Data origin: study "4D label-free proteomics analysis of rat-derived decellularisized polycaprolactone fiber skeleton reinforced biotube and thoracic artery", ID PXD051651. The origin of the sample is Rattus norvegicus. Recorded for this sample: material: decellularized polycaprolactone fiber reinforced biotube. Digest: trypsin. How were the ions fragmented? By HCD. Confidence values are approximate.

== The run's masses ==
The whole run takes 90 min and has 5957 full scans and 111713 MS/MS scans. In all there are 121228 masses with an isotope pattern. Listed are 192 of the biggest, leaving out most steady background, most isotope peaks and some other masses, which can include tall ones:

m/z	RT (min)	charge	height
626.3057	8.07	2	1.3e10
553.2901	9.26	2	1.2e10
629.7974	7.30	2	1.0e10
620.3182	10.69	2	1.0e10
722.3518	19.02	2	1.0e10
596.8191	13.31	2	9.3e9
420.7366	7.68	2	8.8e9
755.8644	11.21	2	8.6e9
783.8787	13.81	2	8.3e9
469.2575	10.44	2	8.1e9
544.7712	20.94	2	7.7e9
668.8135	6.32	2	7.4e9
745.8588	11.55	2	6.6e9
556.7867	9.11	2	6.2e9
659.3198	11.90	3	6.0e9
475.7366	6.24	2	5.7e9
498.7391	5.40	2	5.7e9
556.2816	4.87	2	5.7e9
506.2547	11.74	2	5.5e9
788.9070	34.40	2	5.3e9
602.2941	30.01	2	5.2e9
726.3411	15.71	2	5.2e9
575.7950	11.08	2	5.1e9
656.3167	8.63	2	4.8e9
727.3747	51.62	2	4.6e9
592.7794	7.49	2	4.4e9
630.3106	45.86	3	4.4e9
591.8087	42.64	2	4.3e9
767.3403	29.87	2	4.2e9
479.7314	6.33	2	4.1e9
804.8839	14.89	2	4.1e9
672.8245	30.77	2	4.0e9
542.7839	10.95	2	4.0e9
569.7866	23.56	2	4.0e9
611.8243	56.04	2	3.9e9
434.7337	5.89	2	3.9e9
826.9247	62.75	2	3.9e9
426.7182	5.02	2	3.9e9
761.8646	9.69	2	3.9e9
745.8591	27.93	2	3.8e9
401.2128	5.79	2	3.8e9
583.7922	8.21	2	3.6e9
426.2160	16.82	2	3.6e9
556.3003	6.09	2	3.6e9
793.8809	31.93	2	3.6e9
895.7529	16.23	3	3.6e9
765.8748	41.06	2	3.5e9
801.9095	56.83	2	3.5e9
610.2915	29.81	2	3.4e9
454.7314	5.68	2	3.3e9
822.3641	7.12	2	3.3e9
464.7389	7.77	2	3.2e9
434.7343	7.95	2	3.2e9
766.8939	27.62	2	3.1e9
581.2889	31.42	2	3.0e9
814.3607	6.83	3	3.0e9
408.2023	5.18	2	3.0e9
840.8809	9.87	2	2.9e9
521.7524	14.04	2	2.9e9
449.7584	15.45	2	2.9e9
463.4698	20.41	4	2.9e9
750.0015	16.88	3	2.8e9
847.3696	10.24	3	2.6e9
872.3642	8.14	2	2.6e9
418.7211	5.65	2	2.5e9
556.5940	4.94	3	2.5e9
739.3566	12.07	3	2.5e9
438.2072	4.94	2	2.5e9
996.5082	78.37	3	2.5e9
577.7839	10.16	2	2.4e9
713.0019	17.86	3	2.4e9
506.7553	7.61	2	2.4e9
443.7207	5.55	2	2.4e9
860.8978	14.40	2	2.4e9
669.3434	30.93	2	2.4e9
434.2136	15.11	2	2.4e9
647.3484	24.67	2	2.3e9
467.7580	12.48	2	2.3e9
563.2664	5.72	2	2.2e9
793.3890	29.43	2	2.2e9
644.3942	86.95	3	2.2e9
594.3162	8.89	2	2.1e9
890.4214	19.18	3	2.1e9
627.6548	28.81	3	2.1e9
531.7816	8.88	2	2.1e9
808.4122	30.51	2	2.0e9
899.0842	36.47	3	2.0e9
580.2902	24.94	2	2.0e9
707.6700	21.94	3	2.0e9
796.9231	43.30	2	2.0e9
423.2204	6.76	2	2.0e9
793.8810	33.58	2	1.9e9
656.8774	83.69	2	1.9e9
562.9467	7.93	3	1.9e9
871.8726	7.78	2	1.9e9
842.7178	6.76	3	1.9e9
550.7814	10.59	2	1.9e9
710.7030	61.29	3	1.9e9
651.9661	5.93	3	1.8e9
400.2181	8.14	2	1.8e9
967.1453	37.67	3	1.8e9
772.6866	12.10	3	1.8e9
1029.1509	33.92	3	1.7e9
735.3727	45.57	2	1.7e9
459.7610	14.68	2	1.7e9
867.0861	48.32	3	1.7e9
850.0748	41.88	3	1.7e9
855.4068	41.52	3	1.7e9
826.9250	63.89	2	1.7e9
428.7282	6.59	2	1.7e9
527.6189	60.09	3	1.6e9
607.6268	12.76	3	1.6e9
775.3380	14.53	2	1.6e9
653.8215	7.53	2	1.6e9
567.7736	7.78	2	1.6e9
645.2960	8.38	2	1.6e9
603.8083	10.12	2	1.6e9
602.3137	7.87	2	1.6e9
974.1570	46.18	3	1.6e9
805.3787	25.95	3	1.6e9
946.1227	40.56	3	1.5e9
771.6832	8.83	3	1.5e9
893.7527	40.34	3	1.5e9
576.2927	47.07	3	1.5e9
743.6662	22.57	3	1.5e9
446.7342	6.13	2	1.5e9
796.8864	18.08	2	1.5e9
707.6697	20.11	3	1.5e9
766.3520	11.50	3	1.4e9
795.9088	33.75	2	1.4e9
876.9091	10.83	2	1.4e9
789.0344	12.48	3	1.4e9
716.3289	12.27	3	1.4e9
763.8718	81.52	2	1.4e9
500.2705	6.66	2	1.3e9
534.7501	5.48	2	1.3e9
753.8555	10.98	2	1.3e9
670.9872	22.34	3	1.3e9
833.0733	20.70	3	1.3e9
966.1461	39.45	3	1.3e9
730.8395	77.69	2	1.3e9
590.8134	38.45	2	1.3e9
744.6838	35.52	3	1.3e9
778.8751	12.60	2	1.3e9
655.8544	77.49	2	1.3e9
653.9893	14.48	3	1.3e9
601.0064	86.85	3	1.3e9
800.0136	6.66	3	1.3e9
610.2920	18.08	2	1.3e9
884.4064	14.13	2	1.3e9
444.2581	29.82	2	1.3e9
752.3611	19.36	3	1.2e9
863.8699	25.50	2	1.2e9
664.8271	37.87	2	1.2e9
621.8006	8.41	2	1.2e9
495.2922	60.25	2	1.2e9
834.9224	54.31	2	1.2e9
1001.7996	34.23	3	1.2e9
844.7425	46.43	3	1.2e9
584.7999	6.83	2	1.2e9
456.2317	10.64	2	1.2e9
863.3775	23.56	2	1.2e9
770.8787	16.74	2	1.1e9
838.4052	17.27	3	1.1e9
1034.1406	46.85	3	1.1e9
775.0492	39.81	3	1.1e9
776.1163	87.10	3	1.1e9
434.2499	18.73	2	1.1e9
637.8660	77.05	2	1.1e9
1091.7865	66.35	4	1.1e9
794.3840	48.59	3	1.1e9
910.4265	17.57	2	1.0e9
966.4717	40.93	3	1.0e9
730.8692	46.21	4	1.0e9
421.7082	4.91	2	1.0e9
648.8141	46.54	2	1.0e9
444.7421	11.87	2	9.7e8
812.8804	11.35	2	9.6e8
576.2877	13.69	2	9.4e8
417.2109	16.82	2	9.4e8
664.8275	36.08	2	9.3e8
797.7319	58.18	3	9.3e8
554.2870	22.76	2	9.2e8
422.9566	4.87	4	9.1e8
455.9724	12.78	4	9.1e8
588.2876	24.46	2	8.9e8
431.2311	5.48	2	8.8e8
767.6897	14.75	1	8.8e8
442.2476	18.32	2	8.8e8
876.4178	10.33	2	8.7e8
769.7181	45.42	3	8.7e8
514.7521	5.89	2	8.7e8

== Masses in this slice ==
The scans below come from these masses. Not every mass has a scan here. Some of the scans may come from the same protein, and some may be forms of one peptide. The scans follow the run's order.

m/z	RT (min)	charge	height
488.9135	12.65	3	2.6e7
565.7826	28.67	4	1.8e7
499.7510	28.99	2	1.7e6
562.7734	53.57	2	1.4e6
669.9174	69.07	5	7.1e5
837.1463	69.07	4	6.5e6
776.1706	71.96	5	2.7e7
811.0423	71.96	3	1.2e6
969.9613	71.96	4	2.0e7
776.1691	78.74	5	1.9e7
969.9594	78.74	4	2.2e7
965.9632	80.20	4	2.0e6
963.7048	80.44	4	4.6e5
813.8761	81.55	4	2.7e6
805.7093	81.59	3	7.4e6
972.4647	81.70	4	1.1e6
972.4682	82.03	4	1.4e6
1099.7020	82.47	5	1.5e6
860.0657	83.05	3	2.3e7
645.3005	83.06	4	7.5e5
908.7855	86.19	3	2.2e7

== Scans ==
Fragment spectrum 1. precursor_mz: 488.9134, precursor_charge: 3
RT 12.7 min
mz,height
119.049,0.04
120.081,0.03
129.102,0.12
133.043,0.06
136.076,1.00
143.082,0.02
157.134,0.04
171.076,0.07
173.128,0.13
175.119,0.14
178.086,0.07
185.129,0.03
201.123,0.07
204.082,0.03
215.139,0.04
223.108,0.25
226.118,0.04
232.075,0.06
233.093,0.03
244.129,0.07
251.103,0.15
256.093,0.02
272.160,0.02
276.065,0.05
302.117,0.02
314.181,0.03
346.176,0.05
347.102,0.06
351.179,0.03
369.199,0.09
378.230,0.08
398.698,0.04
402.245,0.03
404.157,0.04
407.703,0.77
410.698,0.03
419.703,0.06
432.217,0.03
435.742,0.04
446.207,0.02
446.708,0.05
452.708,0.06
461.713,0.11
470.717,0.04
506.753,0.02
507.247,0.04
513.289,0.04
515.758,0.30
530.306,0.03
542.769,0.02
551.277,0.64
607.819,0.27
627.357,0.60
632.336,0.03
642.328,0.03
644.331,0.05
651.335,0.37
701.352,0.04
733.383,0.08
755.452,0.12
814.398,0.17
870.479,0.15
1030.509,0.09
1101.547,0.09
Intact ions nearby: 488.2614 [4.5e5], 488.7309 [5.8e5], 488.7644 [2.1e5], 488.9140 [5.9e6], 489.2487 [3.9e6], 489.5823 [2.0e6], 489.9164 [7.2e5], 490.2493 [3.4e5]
Peak labels: immonium C(cam) at 133.043, immonium Y at 136.076, int IA-CO at 157.134, int SI-CO at 173.128, y1 at 175.119, int IA at 185.129, int SI at 201.123, int AC(cam)-CO at 204.082, a2 at 223.108, int PQ at 226.118, int AC(cam) at 232.075, b2-H2O at 233.093, int DK at 244.129, b2 at 251.103, int SIA at 272.160, int C(cam)D at 276.065, y5++ at 314.181, b3-H2O at 346.176, int AC(cam)D at 347.102, y6++ at 378.230, y3 at 402.245, int C(cam)DK at 404.157, y7++ at 435.742, y8-H2O++ at 506.753, y8-NH3++ at 507.247, y8++ at 515.758, y4 at 530.306, y9-NH3++ at 542.769, y9++ at 551.277, y10++ at 607.819, y5 at 627.357, y11-H2O++ at 642.328, y11++ at 651.335, y6 at 755.452, y7 at 870.479, y8 at 1030.509, y9 at 1101.547
Best match: YSIAC(cam)DKPQQVR (99%)
Protein: Collagen alpha-2(VI) chain (Col6a2, A6JKC0)

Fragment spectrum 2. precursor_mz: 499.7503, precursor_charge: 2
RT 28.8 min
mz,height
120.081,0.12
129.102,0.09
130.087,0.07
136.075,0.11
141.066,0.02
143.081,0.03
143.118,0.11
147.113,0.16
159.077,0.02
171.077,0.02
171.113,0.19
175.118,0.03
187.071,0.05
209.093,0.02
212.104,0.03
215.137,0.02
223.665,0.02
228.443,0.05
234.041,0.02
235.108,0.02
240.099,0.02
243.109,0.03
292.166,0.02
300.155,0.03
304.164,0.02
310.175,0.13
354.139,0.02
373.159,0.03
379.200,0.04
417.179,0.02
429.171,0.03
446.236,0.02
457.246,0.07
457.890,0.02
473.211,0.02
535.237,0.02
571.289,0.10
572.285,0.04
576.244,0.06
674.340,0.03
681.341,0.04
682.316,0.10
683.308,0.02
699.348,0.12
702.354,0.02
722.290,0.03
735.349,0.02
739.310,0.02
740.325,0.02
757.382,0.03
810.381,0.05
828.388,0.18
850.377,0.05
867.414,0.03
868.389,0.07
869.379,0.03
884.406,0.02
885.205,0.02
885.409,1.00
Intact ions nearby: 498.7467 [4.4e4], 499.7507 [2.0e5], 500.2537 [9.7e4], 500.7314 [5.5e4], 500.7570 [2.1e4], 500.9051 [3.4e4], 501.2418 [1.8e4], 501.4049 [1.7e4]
Peak labels: immonium F at 120.081, y1-H2O at 129.102, y1-NH3 at 130.087, immonium Y at 136.075, a2 at 143.118, y1 at 147.113, int GE-CO at 159.077, b2 at 171.113, int GE at 187.071, int QN at 243.109, y2-H2O at 292.166, b3 at 300.155, y2 at 310.175, int GEQN at 429.171, y3 at 457.246, y4 at 571.289, y5-NH3 at 682.316, y5 at 699.348, y6-H2O at 810.381, y6 at 828.388, y7-NH3 at 868.389, y7 at 885.409
Best match: LGEQNFYK (99%)
Protein: Collagen alpha-2(VI) chain (Col6a2, A6JKC0)

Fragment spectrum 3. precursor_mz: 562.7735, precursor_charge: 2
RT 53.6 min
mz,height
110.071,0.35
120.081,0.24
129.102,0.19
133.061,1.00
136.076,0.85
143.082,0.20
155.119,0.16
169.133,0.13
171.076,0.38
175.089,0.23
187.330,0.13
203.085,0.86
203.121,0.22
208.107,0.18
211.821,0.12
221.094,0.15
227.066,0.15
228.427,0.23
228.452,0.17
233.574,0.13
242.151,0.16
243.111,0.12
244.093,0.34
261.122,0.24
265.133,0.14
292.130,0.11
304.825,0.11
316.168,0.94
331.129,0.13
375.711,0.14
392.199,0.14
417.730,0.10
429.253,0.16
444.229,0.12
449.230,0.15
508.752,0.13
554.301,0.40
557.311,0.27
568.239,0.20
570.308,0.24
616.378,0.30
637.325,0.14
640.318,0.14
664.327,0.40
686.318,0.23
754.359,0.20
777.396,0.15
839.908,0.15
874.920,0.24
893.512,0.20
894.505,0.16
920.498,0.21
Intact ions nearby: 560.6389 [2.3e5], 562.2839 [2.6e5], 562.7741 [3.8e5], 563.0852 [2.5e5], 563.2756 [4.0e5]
Peak labels: y1 at 133.061, immonium Y at 136.076, a2 at 175.089, b2 at 203.085, int YG at 221.094, int LQ at 242.151, y2-H2O at 243.111, y2-NH3 at 244.093, y2 at 261.122, int QY at 292.130, b3 at 316.168, y3-NH3 at 331.129, b4 at 429.253, b5 at 557.311, y5 at 568.239, b7 at 777.396
Best match: MALLQYGSQN (99%)
Protein: Collagen alpha-2(VI) chain (Col6a2, A6JKC0)

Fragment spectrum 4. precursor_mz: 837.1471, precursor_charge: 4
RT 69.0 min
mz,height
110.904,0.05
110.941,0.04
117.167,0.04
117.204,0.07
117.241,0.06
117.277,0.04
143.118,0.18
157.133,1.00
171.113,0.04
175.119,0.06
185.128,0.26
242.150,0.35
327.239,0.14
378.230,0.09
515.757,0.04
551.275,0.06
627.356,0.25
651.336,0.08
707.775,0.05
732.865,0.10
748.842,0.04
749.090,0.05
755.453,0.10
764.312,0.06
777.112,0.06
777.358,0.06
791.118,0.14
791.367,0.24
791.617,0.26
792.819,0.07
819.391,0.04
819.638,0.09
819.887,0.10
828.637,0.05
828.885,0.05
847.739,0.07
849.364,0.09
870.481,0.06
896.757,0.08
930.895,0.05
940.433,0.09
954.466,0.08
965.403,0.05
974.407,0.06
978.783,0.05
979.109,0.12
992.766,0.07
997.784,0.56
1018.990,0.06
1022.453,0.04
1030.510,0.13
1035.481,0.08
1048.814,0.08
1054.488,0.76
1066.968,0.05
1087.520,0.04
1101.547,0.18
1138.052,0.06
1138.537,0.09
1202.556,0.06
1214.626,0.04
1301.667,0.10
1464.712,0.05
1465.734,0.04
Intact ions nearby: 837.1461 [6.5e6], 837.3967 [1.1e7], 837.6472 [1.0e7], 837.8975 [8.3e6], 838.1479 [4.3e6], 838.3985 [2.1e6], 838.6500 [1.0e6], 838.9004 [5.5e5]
Compared with scan 1, the neutral mass is about 1880.84 Da heavier. Shared peaks include that scan's y6, y6++, y7, y8, y8++, y9, y9++ and y11++.
Peak labels: int IG-CO at 143.118, a2 at 157.133, int IG at 171.113, y1 at 175.119, b2 at 185.128, b3 at 242.150, y6++ at 378.230, y8++ at 515.757, y9++ at 551.275, y5 at 627.356, y11++ at 651.336, y12++ at 732.865, y6 at 755.453, y27++++ at 791.118, y27++++ isotope at 791.367, y27++++ 2nd isotope at 791.617, y28++++ at 819.391, y28++++ isotope at 819.638, y28++++ 2nd isotope at 819.887, y21+++ at 847.739, y7 at 870.481, y22+++ at 896.757, y23+++ at 940.433, y16++ at 954.466, y24+++ at 978.783, y24+++ isotope at 979.109, y25+++ at 997.784, y17++ at 1018.990, y8 at 1030.510, y26+++ at 1035.481, y27+++ at 1054.488, y18++ at 1087.520, y9 at 1101.547, y19++ at 1138.052, y20++ at 1202.556, y10 at 1214.626, y11 at 1301.667, y12 at 1464.712
Best match: AIGIGDMFHETHESENLYSIAC(cam)DKPQQVR (99%)
Protein: Collagen alpha-2(VI) chain (Col6a2, A6JKC0)

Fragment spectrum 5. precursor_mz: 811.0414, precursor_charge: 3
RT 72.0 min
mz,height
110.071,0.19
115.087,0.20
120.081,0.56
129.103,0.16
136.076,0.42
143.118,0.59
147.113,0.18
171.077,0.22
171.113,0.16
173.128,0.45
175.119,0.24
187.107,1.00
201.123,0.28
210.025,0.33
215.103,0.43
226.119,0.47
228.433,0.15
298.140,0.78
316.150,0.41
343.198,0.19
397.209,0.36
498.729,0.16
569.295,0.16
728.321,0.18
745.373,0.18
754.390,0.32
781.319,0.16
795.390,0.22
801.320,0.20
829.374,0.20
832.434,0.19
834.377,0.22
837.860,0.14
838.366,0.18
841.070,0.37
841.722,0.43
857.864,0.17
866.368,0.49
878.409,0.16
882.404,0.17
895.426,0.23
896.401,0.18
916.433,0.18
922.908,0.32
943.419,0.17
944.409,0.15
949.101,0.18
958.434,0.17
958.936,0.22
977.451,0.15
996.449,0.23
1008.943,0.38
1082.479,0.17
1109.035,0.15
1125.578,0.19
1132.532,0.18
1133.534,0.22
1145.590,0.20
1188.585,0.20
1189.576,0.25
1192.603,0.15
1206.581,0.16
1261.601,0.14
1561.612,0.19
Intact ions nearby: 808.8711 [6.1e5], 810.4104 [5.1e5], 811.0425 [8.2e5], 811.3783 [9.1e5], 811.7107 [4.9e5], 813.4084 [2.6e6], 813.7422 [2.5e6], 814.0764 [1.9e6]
Peak labels: immonium H at 110.071, immonium F at 120.081, a2 at 187.107, b2 at 215.103, b3-H2O at 298.140, b3 at 316.150, int TAIG at 343.198, b4-H2O at 397.209, b6-H2O at 569.295, y6 at 728.321, y13++ at 781.319, y7 at 829.374, y14++ at 837.860, y14++ isotope at 838.366, y15-NH3++ at 857.864, y15++ at 866.368, y16++ at 922.908, y17++ at 958.434, y17++ isotope at 958.936, y18++ at 1008.943, b12-CH4SO at 1125.578, b12 at 1189.576, y13 at 1561.612
Best match: DVTVTAIGIGDM(ox)FHETHESENL (95%)
Protein: Collagen alpha-2(VI) chain (Col6a2, A6JKC0)

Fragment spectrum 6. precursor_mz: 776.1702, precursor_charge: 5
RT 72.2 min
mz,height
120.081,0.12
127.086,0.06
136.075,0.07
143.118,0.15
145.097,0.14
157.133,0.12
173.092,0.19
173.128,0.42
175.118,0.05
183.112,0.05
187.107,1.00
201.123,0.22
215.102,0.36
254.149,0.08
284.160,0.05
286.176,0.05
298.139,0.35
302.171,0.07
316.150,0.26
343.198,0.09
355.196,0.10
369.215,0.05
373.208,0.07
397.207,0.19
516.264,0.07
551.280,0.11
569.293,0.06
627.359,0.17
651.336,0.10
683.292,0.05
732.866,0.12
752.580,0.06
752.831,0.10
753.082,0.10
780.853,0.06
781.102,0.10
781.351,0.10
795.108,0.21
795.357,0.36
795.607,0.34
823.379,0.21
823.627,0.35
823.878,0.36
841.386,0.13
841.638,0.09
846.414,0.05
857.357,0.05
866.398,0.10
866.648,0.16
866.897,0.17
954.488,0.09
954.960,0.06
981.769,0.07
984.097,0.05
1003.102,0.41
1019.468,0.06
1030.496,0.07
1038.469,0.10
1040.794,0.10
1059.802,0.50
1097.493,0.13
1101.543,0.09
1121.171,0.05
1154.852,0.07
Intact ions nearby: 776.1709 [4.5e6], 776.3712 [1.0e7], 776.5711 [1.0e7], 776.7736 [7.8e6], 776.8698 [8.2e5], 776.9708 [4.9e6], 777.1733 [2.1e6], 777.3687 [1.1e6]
Compared with scan 4, the neutral mass is about 531.26 Da heavier. Shared peaks include scan 4's y1, y5, y8, y9, y9++, y11++ and y12++.
Peak labels: immonium F at 120.081, immonium Y at 136.075, int TA-CO at 145.097, int TA at 173.092, int VT-CO at 173.128, y1 at 175.118, int VT-H2O at 183.112, a2 at 187.107, int VT at 201.123, b2 at 215.102, int TVT-H2O at 284.160, int TAI at 286.176, b3-H2O at 298.139, int TVT at 302.171, b3 at 316.150, int TVTA at 373.208, b4-H2O at 397.207, b5 at 516.264, y9++ at 551.280, b6-H2O at 569.293, y5 at 627.359, y11++ at 651.336, y12++ at 732.866, y14++ at 846.414, y24+++ at 984.097, b27+++ at 1003.102, y8 at 1030.496, y26+++ at 1040.794, y27+++ at 1059.802, y28+++ at 1097.493, y9 at 1101.543, y29+++ at 1121.171, y30+++ at 1154.852
Best match: DVTVTAIGIGDM(ox)FHETHESENLYSIAC(cam)DKPQQVR (90%)
Protein: Collagen alpha-2(VI) chain (Col6a2, A6JKC0)

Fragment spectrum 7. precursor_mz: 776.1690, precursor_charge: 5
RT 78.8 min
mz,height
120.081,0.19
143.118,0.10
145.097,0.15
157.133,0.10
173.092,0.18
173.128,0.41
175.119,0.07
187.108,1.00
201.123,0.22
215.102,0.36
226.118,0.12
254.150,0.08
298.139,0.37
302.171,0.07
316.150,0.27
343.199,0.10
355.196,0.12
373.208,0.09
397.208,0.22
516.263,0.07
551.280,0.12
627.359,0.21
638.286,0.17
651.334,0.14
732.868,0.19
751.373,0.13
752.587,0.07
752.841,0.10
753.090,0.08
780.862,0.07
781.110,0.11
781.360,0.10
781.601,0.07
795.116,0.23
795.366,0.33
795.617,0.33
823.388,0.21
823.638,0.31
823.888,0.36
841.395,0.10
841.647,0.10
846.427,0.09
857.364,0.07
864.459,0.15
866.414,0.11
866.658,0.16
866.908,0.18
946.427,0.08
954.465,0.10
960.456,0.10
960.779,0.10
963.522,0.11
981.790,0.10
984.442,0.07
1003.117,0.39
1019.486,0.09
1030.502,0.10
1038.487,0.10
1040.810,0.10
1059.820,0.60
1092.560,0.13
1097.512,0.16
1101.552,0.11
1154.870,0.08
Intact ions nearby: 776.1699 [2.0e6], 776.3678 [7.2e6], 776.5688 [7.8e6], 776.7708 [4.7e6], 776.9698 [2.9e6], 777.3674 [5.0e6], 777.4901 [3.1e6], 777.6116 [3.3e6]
Same precursor as scan 6, but 7 min later. Shared peaks include that scan's y9++, y11++, y12++, y14++, y26+++, y27+++, y28+++ and y30+++.
Peak labels: immonium F at 120.081, int TA-CO at 145.097, int TA at 173.092, int VT-CO at 173.128, y1 at 175.119, a2 at 187.108, int VT at 201.123, b2 at 215.102, int PQ at 226.118, b3-H2O at 298.139, int TVT at 302.171, b3 at 316.150, int TAIG at 343.199, int TVTA at 373.208, b4-H2O at 397.208, b5 at 516.263, y9++ at 551.280, y5 at 627.359, y11++ at 651.334, y12++ at 732.868, y14++ at 846.427, y16++ at 954.465, b27+++ at 1003.117, y8 at 1030.502, y26+++ at 1040.810, y27+++ at 1059.820, y28+++ at 1097.512, y9 at 1101.552, y30+++ at 1154.870
Best match: DVTVTAIGIGDM(ox)FHETHESENLYSIAC(cam)DKPQQVR (90%)
Protein: Collagen alpha-2(VI) chain (Col6a2, A6JKC0)
Further peaks fit a co-eluting peptide: AC(cam)NLEVILGFDGSR, 2+, precursor 775.88. Ions: y6 at 638.286, y7 at 751.373, y8 at 864.459, y9 at 963.522, y10 at 1092.560

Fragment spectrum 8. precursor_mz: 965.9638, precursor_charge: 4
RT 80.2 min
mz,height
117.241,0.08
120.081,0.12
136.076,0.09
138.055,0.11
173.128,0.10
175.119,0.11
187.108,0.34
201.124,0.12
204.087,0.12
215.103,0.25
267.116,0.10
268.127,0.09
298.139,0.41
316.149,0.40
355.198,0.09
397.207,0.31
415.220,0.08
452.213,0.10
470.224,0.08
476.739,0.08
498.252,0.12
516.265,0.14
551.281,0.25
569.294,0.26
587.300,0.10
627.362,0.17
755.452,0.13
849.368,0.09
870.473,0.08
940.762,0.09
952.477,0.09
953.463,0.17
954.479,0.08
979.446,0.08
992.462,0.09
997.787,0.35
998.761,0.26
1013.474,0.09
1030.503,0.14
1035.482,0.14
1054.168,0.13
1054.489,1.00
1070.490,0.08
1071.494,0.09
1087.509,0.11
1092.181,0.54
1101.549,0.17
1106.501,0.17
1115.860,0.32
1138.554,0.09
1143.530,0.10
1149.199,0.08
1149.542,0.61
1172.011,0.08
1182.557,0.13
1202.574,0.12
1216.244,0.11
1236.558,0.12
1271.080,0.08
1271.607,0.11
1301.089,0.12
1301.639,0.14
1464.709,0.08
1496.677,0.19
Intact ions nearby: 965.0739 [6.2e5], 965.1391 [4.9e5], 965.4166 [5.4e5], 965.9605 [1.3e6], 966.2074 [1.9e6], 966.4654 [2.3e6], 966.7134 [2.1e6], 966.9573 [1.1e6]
Relative to scan 7, the neutral mass is about 15.98 Da lighter. Recurring here: scan 7's b3, b5, y1, y5, y8, y9, y9++ and y16++. Shifted by that mass, divided by the ion's charge: scan 7's b27+++ to 997.787, y26+++ to 1035.482, y27+++ to 1054.489, y28+++ to 1092.181, y30+++ to 1149.542.
Peak labels: immonium F at 120.081, immonium Y at 136.076, int VT-CO at 173.128, y1 at 175.119, a2 at 187.108, int VT at 201.124, b2 at 215.103, b3-H2O at 298.139, b3 at 316.149, b4-H2O at 397.207, b4 at 415.220, b5-H2O at 498.252, b5 at 516.265, y9++ at 551.281, b6-H2O at 569.294, b6 at 587.300, y5 at 627.362, y6 at 755.452, y7 at 870.473, y16++ at 954.479, b27+++ at 997.787, y8-NH3 at 1013.474, y8 at 1030.503, y26+++ at 1035.482, y27+++ at 1054.489, y18++ at 1087.509, y28+++ at 1092.181, y9 at 1101.549, y29+++ at 1115.860, y30+++ at 1149.542, y31+++ at 1182.557, y20++ at 1202.574, y32+++ at 1216.244, y21++ at 1271.080, y11 at 1301.639, y12 at 1464.709
Best match: DVTVTAIGIGDMFHETHESENLYSIAC(cam)DKPQQVR (99%)
Protein: Collagen alpha-2(VI) chain (Col6a2, A6JKC0)

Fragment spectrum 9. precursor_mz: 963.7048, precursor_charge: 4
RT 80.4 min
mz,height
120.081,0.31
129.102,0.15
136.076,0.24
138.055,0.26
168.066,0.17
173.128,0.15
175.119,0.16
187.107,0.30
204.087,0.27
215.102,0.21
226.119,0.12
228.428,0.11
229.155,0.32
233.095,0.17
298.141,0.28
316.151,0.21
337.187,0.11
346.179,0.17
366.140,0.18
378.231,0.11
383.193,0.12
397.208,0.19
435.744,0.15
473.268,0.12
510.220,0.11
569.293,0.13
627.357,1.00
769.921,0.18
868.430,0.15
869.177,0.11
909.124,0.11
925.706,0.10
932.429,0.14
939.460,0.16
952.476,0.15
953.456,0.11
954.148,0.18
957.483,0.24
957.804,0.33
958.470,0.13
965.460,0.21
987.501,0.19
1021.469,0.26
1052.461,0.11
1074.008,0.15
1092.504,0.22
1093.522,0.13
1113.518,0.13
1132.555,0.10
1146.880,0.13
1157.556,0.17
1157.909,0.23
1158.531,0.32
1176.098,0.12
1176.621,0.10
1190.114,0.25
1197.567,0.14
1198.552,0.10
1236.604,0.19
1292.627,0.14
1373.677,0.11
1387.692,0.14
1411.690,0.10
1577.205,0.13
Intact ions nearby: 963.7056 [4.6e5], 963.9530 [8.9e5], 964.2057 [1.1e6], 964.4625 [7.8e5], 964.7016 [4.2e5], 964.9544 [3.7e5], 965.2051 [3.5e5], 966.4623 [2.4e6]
Peak labels: immonium F at 120.081, immonium Y at 136.076, y1 at 175.119, a2 at 187.107, b2 at 215.102, b3-H2O at 298.141, b3 at 316.151, y6++ at 378.231, b4-H2O at 397.208, y7++ at 435.744, b6-H2O at 569.293, y5 at 627.357, y8 at 1021.469, y9 at 1092.504, y11 at 1292.627
Best match: DVTVTAIGIGDMFHETHESENLYSIAC(triox)DKPQQVR (40%)
Protein: Collagen alpha-2(VI) chain (Col6a2, A6JKC0), if the peptide is right

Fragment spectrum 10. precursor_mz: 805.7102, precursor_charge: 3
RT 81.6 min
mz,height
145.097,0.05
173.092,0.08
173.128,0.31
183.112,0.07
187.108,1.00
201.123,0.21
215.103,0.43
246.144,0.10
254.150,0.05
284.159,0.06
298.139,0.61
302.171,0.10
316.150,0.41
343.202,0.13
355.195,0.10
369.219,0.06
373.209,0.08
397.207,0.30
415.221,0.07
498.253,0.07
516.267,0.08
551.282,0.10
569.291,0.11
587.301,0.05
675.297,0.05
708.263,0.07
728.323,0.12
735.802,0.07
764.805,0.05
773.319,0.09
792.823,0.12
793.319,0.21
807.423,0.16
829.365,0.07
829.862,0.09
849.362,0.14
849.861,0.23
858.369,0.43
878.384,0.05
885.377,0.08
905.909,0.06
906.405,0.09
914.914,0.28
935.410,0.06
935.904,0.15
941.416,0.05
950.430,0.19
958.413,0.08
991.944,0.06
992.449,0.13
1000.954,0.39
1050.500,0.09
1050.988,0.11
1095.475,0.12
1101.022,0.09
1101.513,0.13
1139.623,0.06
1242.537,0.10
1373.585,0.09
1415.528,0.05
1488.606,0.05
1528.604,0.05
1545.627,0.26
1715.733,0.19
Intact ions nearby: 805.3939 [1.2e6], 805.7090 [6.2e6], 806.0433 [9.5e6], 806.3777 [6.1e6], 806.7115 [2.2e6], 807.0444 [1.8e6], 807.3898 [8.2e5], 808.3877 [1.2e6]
Relative to scan 5, this peptide measures about 15.99 Da lighter. Recurring here: that scan's b2, b3, y6 and y7. Shifted by that mass, divided by the ion's charge: scan 5's y13 to 1545.627, y13++ to 773.319, y14++ to 829.862, y15++ to 858.369, y16++ to 914.914.
Peak labels: int TA-CO at 145.097, int TA at 173.092, int VT-CO at 173.128, int VT-H2O at 183.112, a2 at 187.108, int VT at 201.123, b2 at 215.103, y2 at 246.144, int TVT-H2O at 284.159, b3-H2O at 298.139, int TVT at 302.171, b3 at 316.150, int TVTA at 373.209, b4-H2O at 397.207, b4 at 415.221, b5-H2O at 498.253, b5 at 516.267, b6-H2O at 569.291, b6 at 587.301, y6 at 728.323, y12-H2O++ at 735.802, y13-NH3++ at 764.805, y13++ at 773.319, y7 at 829.365, y14++ at 829.862, y15-H2O++ at 849.362, y15-NH3++ at 849.861, y15++ at 858.369, y16-H2O++ at 905.909, y16-NH3++ at 906.405, y16++ at 914.914, y17-H2O++ at 941.416, y17++ at 950.430, y8 at 958.413, y18-H2O++ at 991.944, y18-NH3++ at 992.449, y18++ at 1000.954, y9 at 1095.475, y20++ at 1101.022, y10 at 1242.537, y11 at 1373.585, y12 at 1488.606, y13-NH3 at 1528.604, y13 at 1545.627, y15 at 1715.733
Best match: DVTVTAIGIGDMFHETHESENL (99%)
Protein: Collagen alpha-2(VI) chain (Col6a2, A6JKC0)

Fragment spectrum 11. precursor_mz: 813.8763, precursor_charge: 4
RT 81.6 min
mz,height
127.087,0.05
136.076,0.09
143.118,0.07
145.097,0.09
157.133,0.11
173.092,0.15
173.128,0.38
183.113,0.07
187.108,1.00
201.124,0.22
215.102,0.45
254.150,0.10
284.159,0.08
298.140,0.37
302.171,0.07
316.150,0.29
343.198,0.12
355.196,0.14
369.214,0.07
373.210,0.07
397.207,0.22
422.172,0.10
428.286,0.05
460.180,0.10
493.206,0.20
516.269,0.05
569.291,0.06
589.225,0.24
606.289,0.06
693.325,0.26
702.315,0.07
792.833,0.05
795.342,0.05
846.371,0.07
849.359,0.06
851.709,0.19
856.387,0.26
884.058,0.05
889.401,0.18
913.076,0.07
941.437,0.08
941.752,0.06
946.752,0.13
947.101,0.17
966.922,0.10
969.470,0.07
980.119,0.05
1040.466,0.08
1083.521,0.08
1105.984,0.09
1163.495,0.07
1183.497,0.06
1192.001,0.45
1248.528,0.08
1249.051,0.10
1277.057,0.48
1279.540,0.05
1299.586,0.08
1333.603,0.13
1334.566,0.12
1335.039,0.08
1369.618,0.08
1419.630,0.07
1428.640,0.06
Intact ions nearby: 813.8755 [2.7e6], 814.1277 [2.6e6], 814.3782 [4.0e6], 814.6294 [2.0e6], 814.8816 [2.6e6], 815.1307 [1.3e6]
Against scan 8, the neutral mass is about 608.35 Da lighter. Shared peaks include scan 8's b2, b3 and b5. Shifted by that mass, divided by the ion's charge: that scan's y9 to 493.206 (y4 here), y21++ to 966.922 (y16++ here), y27+++ to 851.709 (y22+++ here), y28+++ to 889.401 (y23+++ here), y29+++ to 913.076 (y24+++ here).
Peak labels: immonium Y at 136.076, int TA-CO at 145.097, int TA at 173.092, int VT-CO at 173.128, int VT-H2O at 183.113, a2 at 187.108, int VT at 201.124, b2 at 215.102, int TVT-H2O at 284.159, b3-H2O at 298.140, int TVT at 302.171, b3 at 316.150, int TAIG at 343.198, int TVTA at 373.210, b4-H2O at 397.207, y3 at 422.172, y4 at 493.206, b5 at 516.269, b6-H2O at 569.291, y5 at 606.289, y6 at 693.325, y22+++ at 851.709, y7 at 856.387, y23+++ at 889.401, y24+++ at 913.076, y25+++ at 946.752, y16++ at 966.922, y8 at 969.470, y17++ at 1040.466, y9 at 1083.521, y18++ at 1105.984, y19++ at 1163.495, y20-NH3++ at 1183.497, y20++ at 1192.001, y21++ at 1248.528, y22++ at 1277.057, y11 at 1299.586, y23++ at 1333.603, y25++ at 1419.630, y12 at 1428.640
Best match: DVTVTAIGIGDMFHETHESENLYSIAC(cam)DK (99%)
Protein: Collagen alpha-2(VI) chain (Col6a2, A6JKC0)

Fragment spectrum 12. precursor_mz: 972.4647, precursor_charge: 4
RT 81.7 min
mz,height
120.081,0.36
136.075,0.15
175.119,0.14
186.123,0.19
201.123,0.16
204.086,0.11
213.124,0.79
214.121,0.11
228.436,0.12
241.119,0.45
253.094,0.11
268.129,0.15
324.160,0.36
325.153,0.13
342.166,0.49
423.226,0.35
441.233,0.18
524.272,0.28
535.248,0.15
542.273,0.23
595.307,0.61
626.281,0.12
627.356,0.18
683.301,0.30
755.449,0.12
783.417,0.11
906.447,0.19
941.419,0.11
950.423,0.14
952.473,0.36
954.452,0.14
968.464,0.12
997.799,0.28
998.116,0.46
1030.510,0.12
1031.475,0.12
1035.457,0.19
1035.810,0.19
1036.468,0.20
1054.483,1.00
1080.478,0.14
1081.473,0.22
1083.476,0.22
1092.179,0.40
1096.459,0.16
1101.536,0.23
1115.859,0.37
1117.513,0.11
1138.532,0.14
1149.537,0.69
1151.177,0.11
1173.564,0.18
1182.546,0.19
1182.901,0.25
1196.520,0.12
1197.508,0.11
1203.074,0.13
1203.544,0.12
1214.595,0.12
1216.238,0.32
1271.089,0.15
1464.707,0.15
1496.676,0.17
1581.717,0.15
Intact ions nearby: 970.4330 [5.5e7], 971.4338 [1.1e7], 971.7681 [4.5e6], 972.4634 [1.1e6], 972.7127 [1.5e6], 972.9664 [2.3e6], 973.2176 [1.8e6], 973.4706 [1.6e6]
Peak labels: immonium F at 120.081, immonium Y at 136.075, y1 at 175.119, int VT at 201.123, a2 at 213.124, b2 at 241.119, b3-H2O at 324.160, b3 at 342.166, b4-H2O at 423.226, b4 at 441.233, b5-H2O at 524.272, b5 at 542.273, b6-H2O at 595.307, y5 at 627.356, y6 at 755.449, b8 at 783.417, y16++ at 954.452, y25+++ at 997.799, y8 at 1030.510, y27+++ at 1054.483, y28+++ at 1092.179, y9 at 1101.536, y29+++ at 1115.859, y30+++ at 1149.537, y31+++ at 1182.546, b22-H2O++ at 1203.074, b22-NH3++ at 1203.544, y32+++ at 1216.238, y21++ at 1271.089, y12 at 1464.707
Best match: (+26)-DVTVTAIGIGDMFHETHESENLYSIAC(cam)DKPQQVR (40%)
Protein: Collagen alpha-2(VI) chain (Col6a2, A6JKC0), if the peptide is right

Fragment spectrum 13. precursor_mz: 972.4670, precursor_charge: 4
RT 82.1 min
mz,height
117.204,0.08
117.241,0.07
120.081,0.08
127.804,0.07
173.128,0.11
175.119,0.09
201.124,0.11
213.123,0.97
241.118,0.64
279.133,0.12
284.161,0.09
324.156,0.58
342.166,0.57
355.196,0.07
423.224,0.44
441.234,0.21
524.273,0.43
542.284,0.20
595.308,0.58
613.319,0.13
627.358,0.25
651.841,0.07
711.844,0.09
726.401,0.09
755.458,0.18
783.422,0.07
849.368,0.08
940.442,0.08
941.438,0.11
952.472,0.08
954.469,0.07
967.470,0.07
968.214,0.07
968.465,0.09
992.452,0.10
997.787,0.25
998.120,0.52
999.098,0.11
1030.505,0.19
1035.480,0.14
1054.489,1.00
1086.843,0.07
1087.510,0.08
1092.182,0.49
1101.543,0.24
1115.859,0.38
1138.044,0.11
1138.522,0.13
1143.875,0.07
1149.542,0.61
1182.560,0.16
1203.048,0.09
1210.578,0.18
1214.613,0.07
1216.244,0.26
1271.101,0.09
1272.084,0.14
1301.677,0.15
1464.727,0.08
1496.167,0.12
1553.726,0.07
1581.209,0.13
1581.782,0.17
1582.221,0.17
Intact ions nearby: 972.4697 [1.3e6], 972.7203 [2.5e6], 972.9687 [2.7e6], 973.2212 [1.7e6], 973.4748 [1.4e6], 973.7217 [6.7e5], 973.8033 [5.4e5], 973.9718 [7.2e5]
Compared with scan 8, the neutral mass is about 26.01 Da heavier. Shared peaks include scan 8's y21++, y26+++, y27+++, y28+++, y29+++, y30+++, y31+++ and y32+++. Moved by the same mass: scan 8's b2 to 241.118, b3 to 342.166, b4 to 441.234, b5 to 542.284, b6 to 613.319.
Peak labels: immonium F at 120.081, int VT-CO at 173.128, y1 at 175.119, int VT at 201.124, a2 at 213.123, b2 at 241.118, b3-H2O at 324.156, b3 at 342.166, b4-H2O at 423.224, b4 at 441.234, b5-H2O at 524.273, b5 at 542.284, b6-H2O at 595.308, b6 at 613.319, y5 at 627.358, b7 at 726.401, y6 at 755.458, b8 at 783.422, y23+++ at 940.442, y16++ at 954.469, parent-NH3++++ at 968.214, parent-NH3++++ isotope at 968.465, y25+++ at 997.787, y25+++ isotope at 998.120, y8 at 1030.505, y26+++ at 1035.480, y27+++ at 1054.489, y18++ at 1087.510, y28+++ at 1092.182, y9 at 1101.543, y29+++ at 1115.859, y19++ at 1138.044, y30+++ at 1149.542, y31+++ at 1182.560, b22-H2O++ at 1203.048, y10 at 1214.613, y32+++ at 1216.244, y21++ at 1271.101, y11 at 1301.677, y12 at 1464.727, y25++ at 1496.167, y27++ at 1581.209
Best match: (+26)-DVTVTAIGIGDMFHETHESENLYSIAC(cam)DKPQQVR (90%)
Protein: Collagen alpha-2(VI) chain (Col6a2, A6JKC0)

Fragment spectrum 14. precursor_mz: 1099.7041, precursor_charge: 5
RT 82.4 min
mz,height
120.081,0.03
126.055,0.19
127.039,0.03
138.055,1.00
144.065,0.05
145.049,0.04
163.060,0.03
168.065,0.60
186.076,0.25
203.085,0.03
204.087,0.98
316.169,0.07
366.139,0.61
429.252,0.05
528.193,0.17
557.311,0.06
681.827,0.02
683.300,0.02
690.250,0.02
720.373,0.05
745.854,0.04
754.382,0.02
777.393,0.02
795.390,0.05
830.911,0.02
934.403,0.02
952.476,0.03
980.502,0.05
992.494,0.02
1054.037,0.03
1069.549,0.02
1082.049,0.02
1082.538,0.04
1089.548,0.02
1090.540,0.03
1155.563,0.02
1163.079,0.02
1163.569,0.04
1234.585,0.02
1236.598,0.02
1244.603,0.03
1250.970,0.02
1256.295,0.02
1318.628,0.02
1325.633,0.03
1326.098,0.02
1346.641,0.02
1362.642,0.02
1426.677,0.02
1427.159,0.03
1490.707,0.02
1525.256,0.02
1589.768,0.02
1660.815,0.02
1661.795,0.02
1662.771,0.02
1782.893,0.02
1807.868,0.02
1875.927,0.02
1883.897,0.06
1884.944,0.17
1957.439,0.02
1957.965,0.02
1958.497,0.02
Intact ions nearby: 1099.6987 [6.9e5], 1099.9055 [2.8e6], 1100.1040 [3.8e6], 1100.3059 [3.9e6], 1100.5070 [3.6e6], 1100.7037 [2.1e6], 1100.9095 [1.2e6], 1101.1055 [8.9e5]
Peak labels: none
Best match: unassigned

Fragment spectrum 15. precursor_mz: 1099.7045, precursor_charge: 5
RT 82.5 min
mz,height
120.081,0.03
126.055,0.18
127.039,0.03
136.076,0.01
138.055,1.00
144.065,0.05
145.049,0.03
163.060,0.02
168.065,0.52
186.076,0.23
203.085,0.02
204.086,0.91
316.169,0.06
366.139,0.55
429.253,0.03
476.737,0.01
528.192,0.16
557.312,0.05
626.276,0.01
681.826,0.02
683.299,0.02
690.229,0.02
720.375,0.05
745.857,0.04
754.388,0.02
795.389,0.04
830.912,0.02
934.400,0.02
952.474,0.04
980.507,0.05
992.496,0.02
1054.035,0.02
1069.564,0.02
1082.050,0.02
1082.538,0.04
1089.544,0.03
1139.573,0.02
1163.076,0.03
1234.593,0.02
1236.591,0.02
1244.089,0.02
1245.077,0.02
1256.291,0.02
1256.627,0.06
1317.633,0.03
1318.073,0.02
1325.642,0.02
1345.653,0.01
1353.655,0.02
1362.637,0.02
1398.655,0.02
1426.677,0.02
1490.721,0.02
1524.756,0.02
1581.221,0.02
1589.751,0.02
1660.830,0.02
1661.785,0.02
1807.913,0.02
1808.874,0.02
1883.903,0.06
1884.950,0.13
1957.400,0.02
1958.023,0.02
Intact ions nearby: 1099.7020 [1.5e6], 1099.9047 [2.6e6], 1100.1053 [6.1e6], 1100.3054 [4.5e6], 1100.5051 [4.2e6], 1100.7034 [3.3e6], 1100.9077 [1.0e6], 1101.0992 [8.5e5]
Peak labels: none
Best match: no peptide assigned

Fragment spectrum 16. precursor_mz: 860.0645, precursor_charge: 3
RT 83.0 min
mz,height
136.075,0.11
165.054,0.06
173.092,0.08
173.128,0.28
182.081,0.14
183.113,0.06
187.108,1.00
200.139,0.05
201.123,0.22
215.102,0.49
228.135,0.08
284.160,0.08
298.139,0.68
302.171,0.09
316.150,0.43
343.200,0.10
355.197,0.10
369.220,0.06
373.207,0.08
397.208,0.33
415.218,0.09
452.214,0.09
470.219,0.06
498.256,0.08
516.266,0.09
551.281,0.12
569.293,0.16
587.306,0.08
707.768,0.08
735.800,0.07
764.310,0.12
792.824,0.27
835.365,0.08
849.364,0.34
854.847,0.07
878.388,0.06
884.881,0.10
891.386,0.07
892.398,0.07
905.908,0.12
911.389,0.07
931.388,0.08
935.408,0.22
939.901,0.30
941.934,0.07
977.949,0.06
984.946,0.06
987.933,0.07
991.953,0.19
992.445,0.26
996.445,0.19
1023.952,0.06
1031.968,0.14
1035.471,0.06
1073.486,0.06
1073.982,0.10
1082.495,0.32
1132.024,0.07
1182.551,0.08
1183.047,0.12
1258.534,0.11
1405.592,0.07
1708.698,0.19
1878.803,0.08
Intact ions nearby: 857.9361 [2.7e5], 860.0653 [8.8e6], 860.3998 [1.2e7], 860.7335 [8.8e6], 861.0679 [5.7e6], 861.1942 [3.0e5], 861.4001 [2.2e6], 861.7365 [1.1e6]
Against scan 10, the neutral mass is about 163.06 Da heavier. Shared peaks include scan 10's b2, b3, b4, b5 and b6. Shifted by that mass: scan 10's y6 to 891.386 (y7 here), y7 to 992.445 (y8 here), y9 to 1258.534 (y10 here), y10 to 1405.592 (y11 here), y13 to 1708.698 (y14 here).
Peak labels: immonium Y at 136.075, int TA at 173.092, int VT-CO at 173.128, y1 at 182.081, int VT-H2O at 183.113, a2 at 187.108, int NL-CO at 200.139, int VT at 201.123, b2 at 215.102, int NL at 228.135, int TVT-H2O at 284.160, b3-H2O at 298.139, int TVT at 302.171, b3 at 316.150, int TAIG at 343.200, int TVTA at 373.207, b4-H2O at 397.208, b4 at 415.218, b5-H2O at 498.256, b5 at 516.266, b6-H2O at 569.293, b6 at 587.306, y14++ at 854.847, y7 at 891.386, y15++ at 911.389, y16-NH3++ at 931.388, y16++ at 939.901, y17-NH3++ at 987.933, y8 at 992.445, y17++ at 996.445, y18++ at 1031.968, y19-H2O++ at 1073.486, y19-NH3++ at 1073.982, y19++ at 1082.495, y20++ at 1132.024, y21++ at 1182.551, y21++ isotope at 1183.047, y10 at 1258.534, y11 at 1405.592, y14 at 1708.698, y16 at 1878.803
Best match: DVTVTAIGIGDMFHETHESENLY (99%)
Protein: Collagen alpha-2(VI) chain (Col6a2, A6JKC0)

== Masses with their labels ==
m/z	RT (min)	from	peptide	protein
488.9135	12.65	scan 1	YSIAC(cam)DKPQQVR	Col6a2
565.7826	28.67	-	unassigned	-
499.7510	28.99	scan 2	LGEQNFYK	Col6a2
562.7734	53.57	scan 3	MALLQYGSQN	Col6a2
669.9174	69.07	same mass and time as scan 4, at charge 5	AIGIGDMFHETHESENLYSIAC(cam)DKPQQVR	Col6a2
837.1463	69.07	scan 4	AIGIGDMFHETHESENLYSIAC(cam)DKPQQVR	Col6a2
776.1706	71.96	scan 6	DVTVTAIGIGDM(ox)FHETHESENLYSIAC(cam)DKPQQVR	Col6a2
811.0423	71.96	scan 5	DVTVTAIGIGDM(ox)FHETHESENL	Col6a2
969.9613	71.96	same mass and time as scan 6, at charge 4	DVTVTAIGIGDM(ox)FHETHESENLYSIAC(cam)DKPQQVR	Col6a2
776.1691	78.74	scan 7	DVTVTAIGIGDM(ox)FHETHESENLYSIAC(cam)DKPQQVR	Col6a2
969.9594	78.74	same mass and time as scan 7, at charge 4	DVTVTAIGIGDM(ox)FHETHESENLYSIAC(cam)DKPQQVR	Col6a2
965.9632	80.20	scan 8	DVTVTAIGIGDMFHETHESENLYSIAC(cam)DKPQQVR	Col6a2
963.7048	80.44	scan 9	DVTVTAIGIGDMFHETHESENLYSIAC(triox)DKPQQVR (only a guess)	Col6a2, if the peptide is right
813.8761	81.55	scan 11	DVTVTAIGIGDMFHETHESENLYSIAC(cam)DK	Col6a2
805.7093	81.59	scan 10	DVTVTAIGIGDMFHETHESENL	Col6a2
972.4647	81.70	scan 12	(+26)-DVTVTAIGIGDMFHETHESENLYSIAC(cam)DKPQQVR (only a guess)	Col6a2, if the peptide is right
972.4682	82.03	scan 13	(+26)-DVTVTAIGIGDMFHETHESENLYSIAC(cam)DKPQQVR	Col6a2
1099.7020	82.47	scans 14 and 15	unassigned	-
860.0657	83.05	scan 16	DVTVTAIGIGDMFHETHESENLY	Col6a2
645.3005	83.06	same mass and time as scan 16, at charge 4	DVTVTAIGIGDMFHETHESENLY	Col6a2
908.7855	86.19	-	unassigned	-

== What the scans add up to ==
- Scans 1, 2, 3, 4, 5, 6, 7, 8, 10, 11, 13 and 16: 8 peptides of Collagen alpha-2(VI) chain (Col6a2, A6JKC0). These scans cover residues 759-792, 852-859 and 885-894 of its 1027 residues. Scans 9 and 12 may belong here too.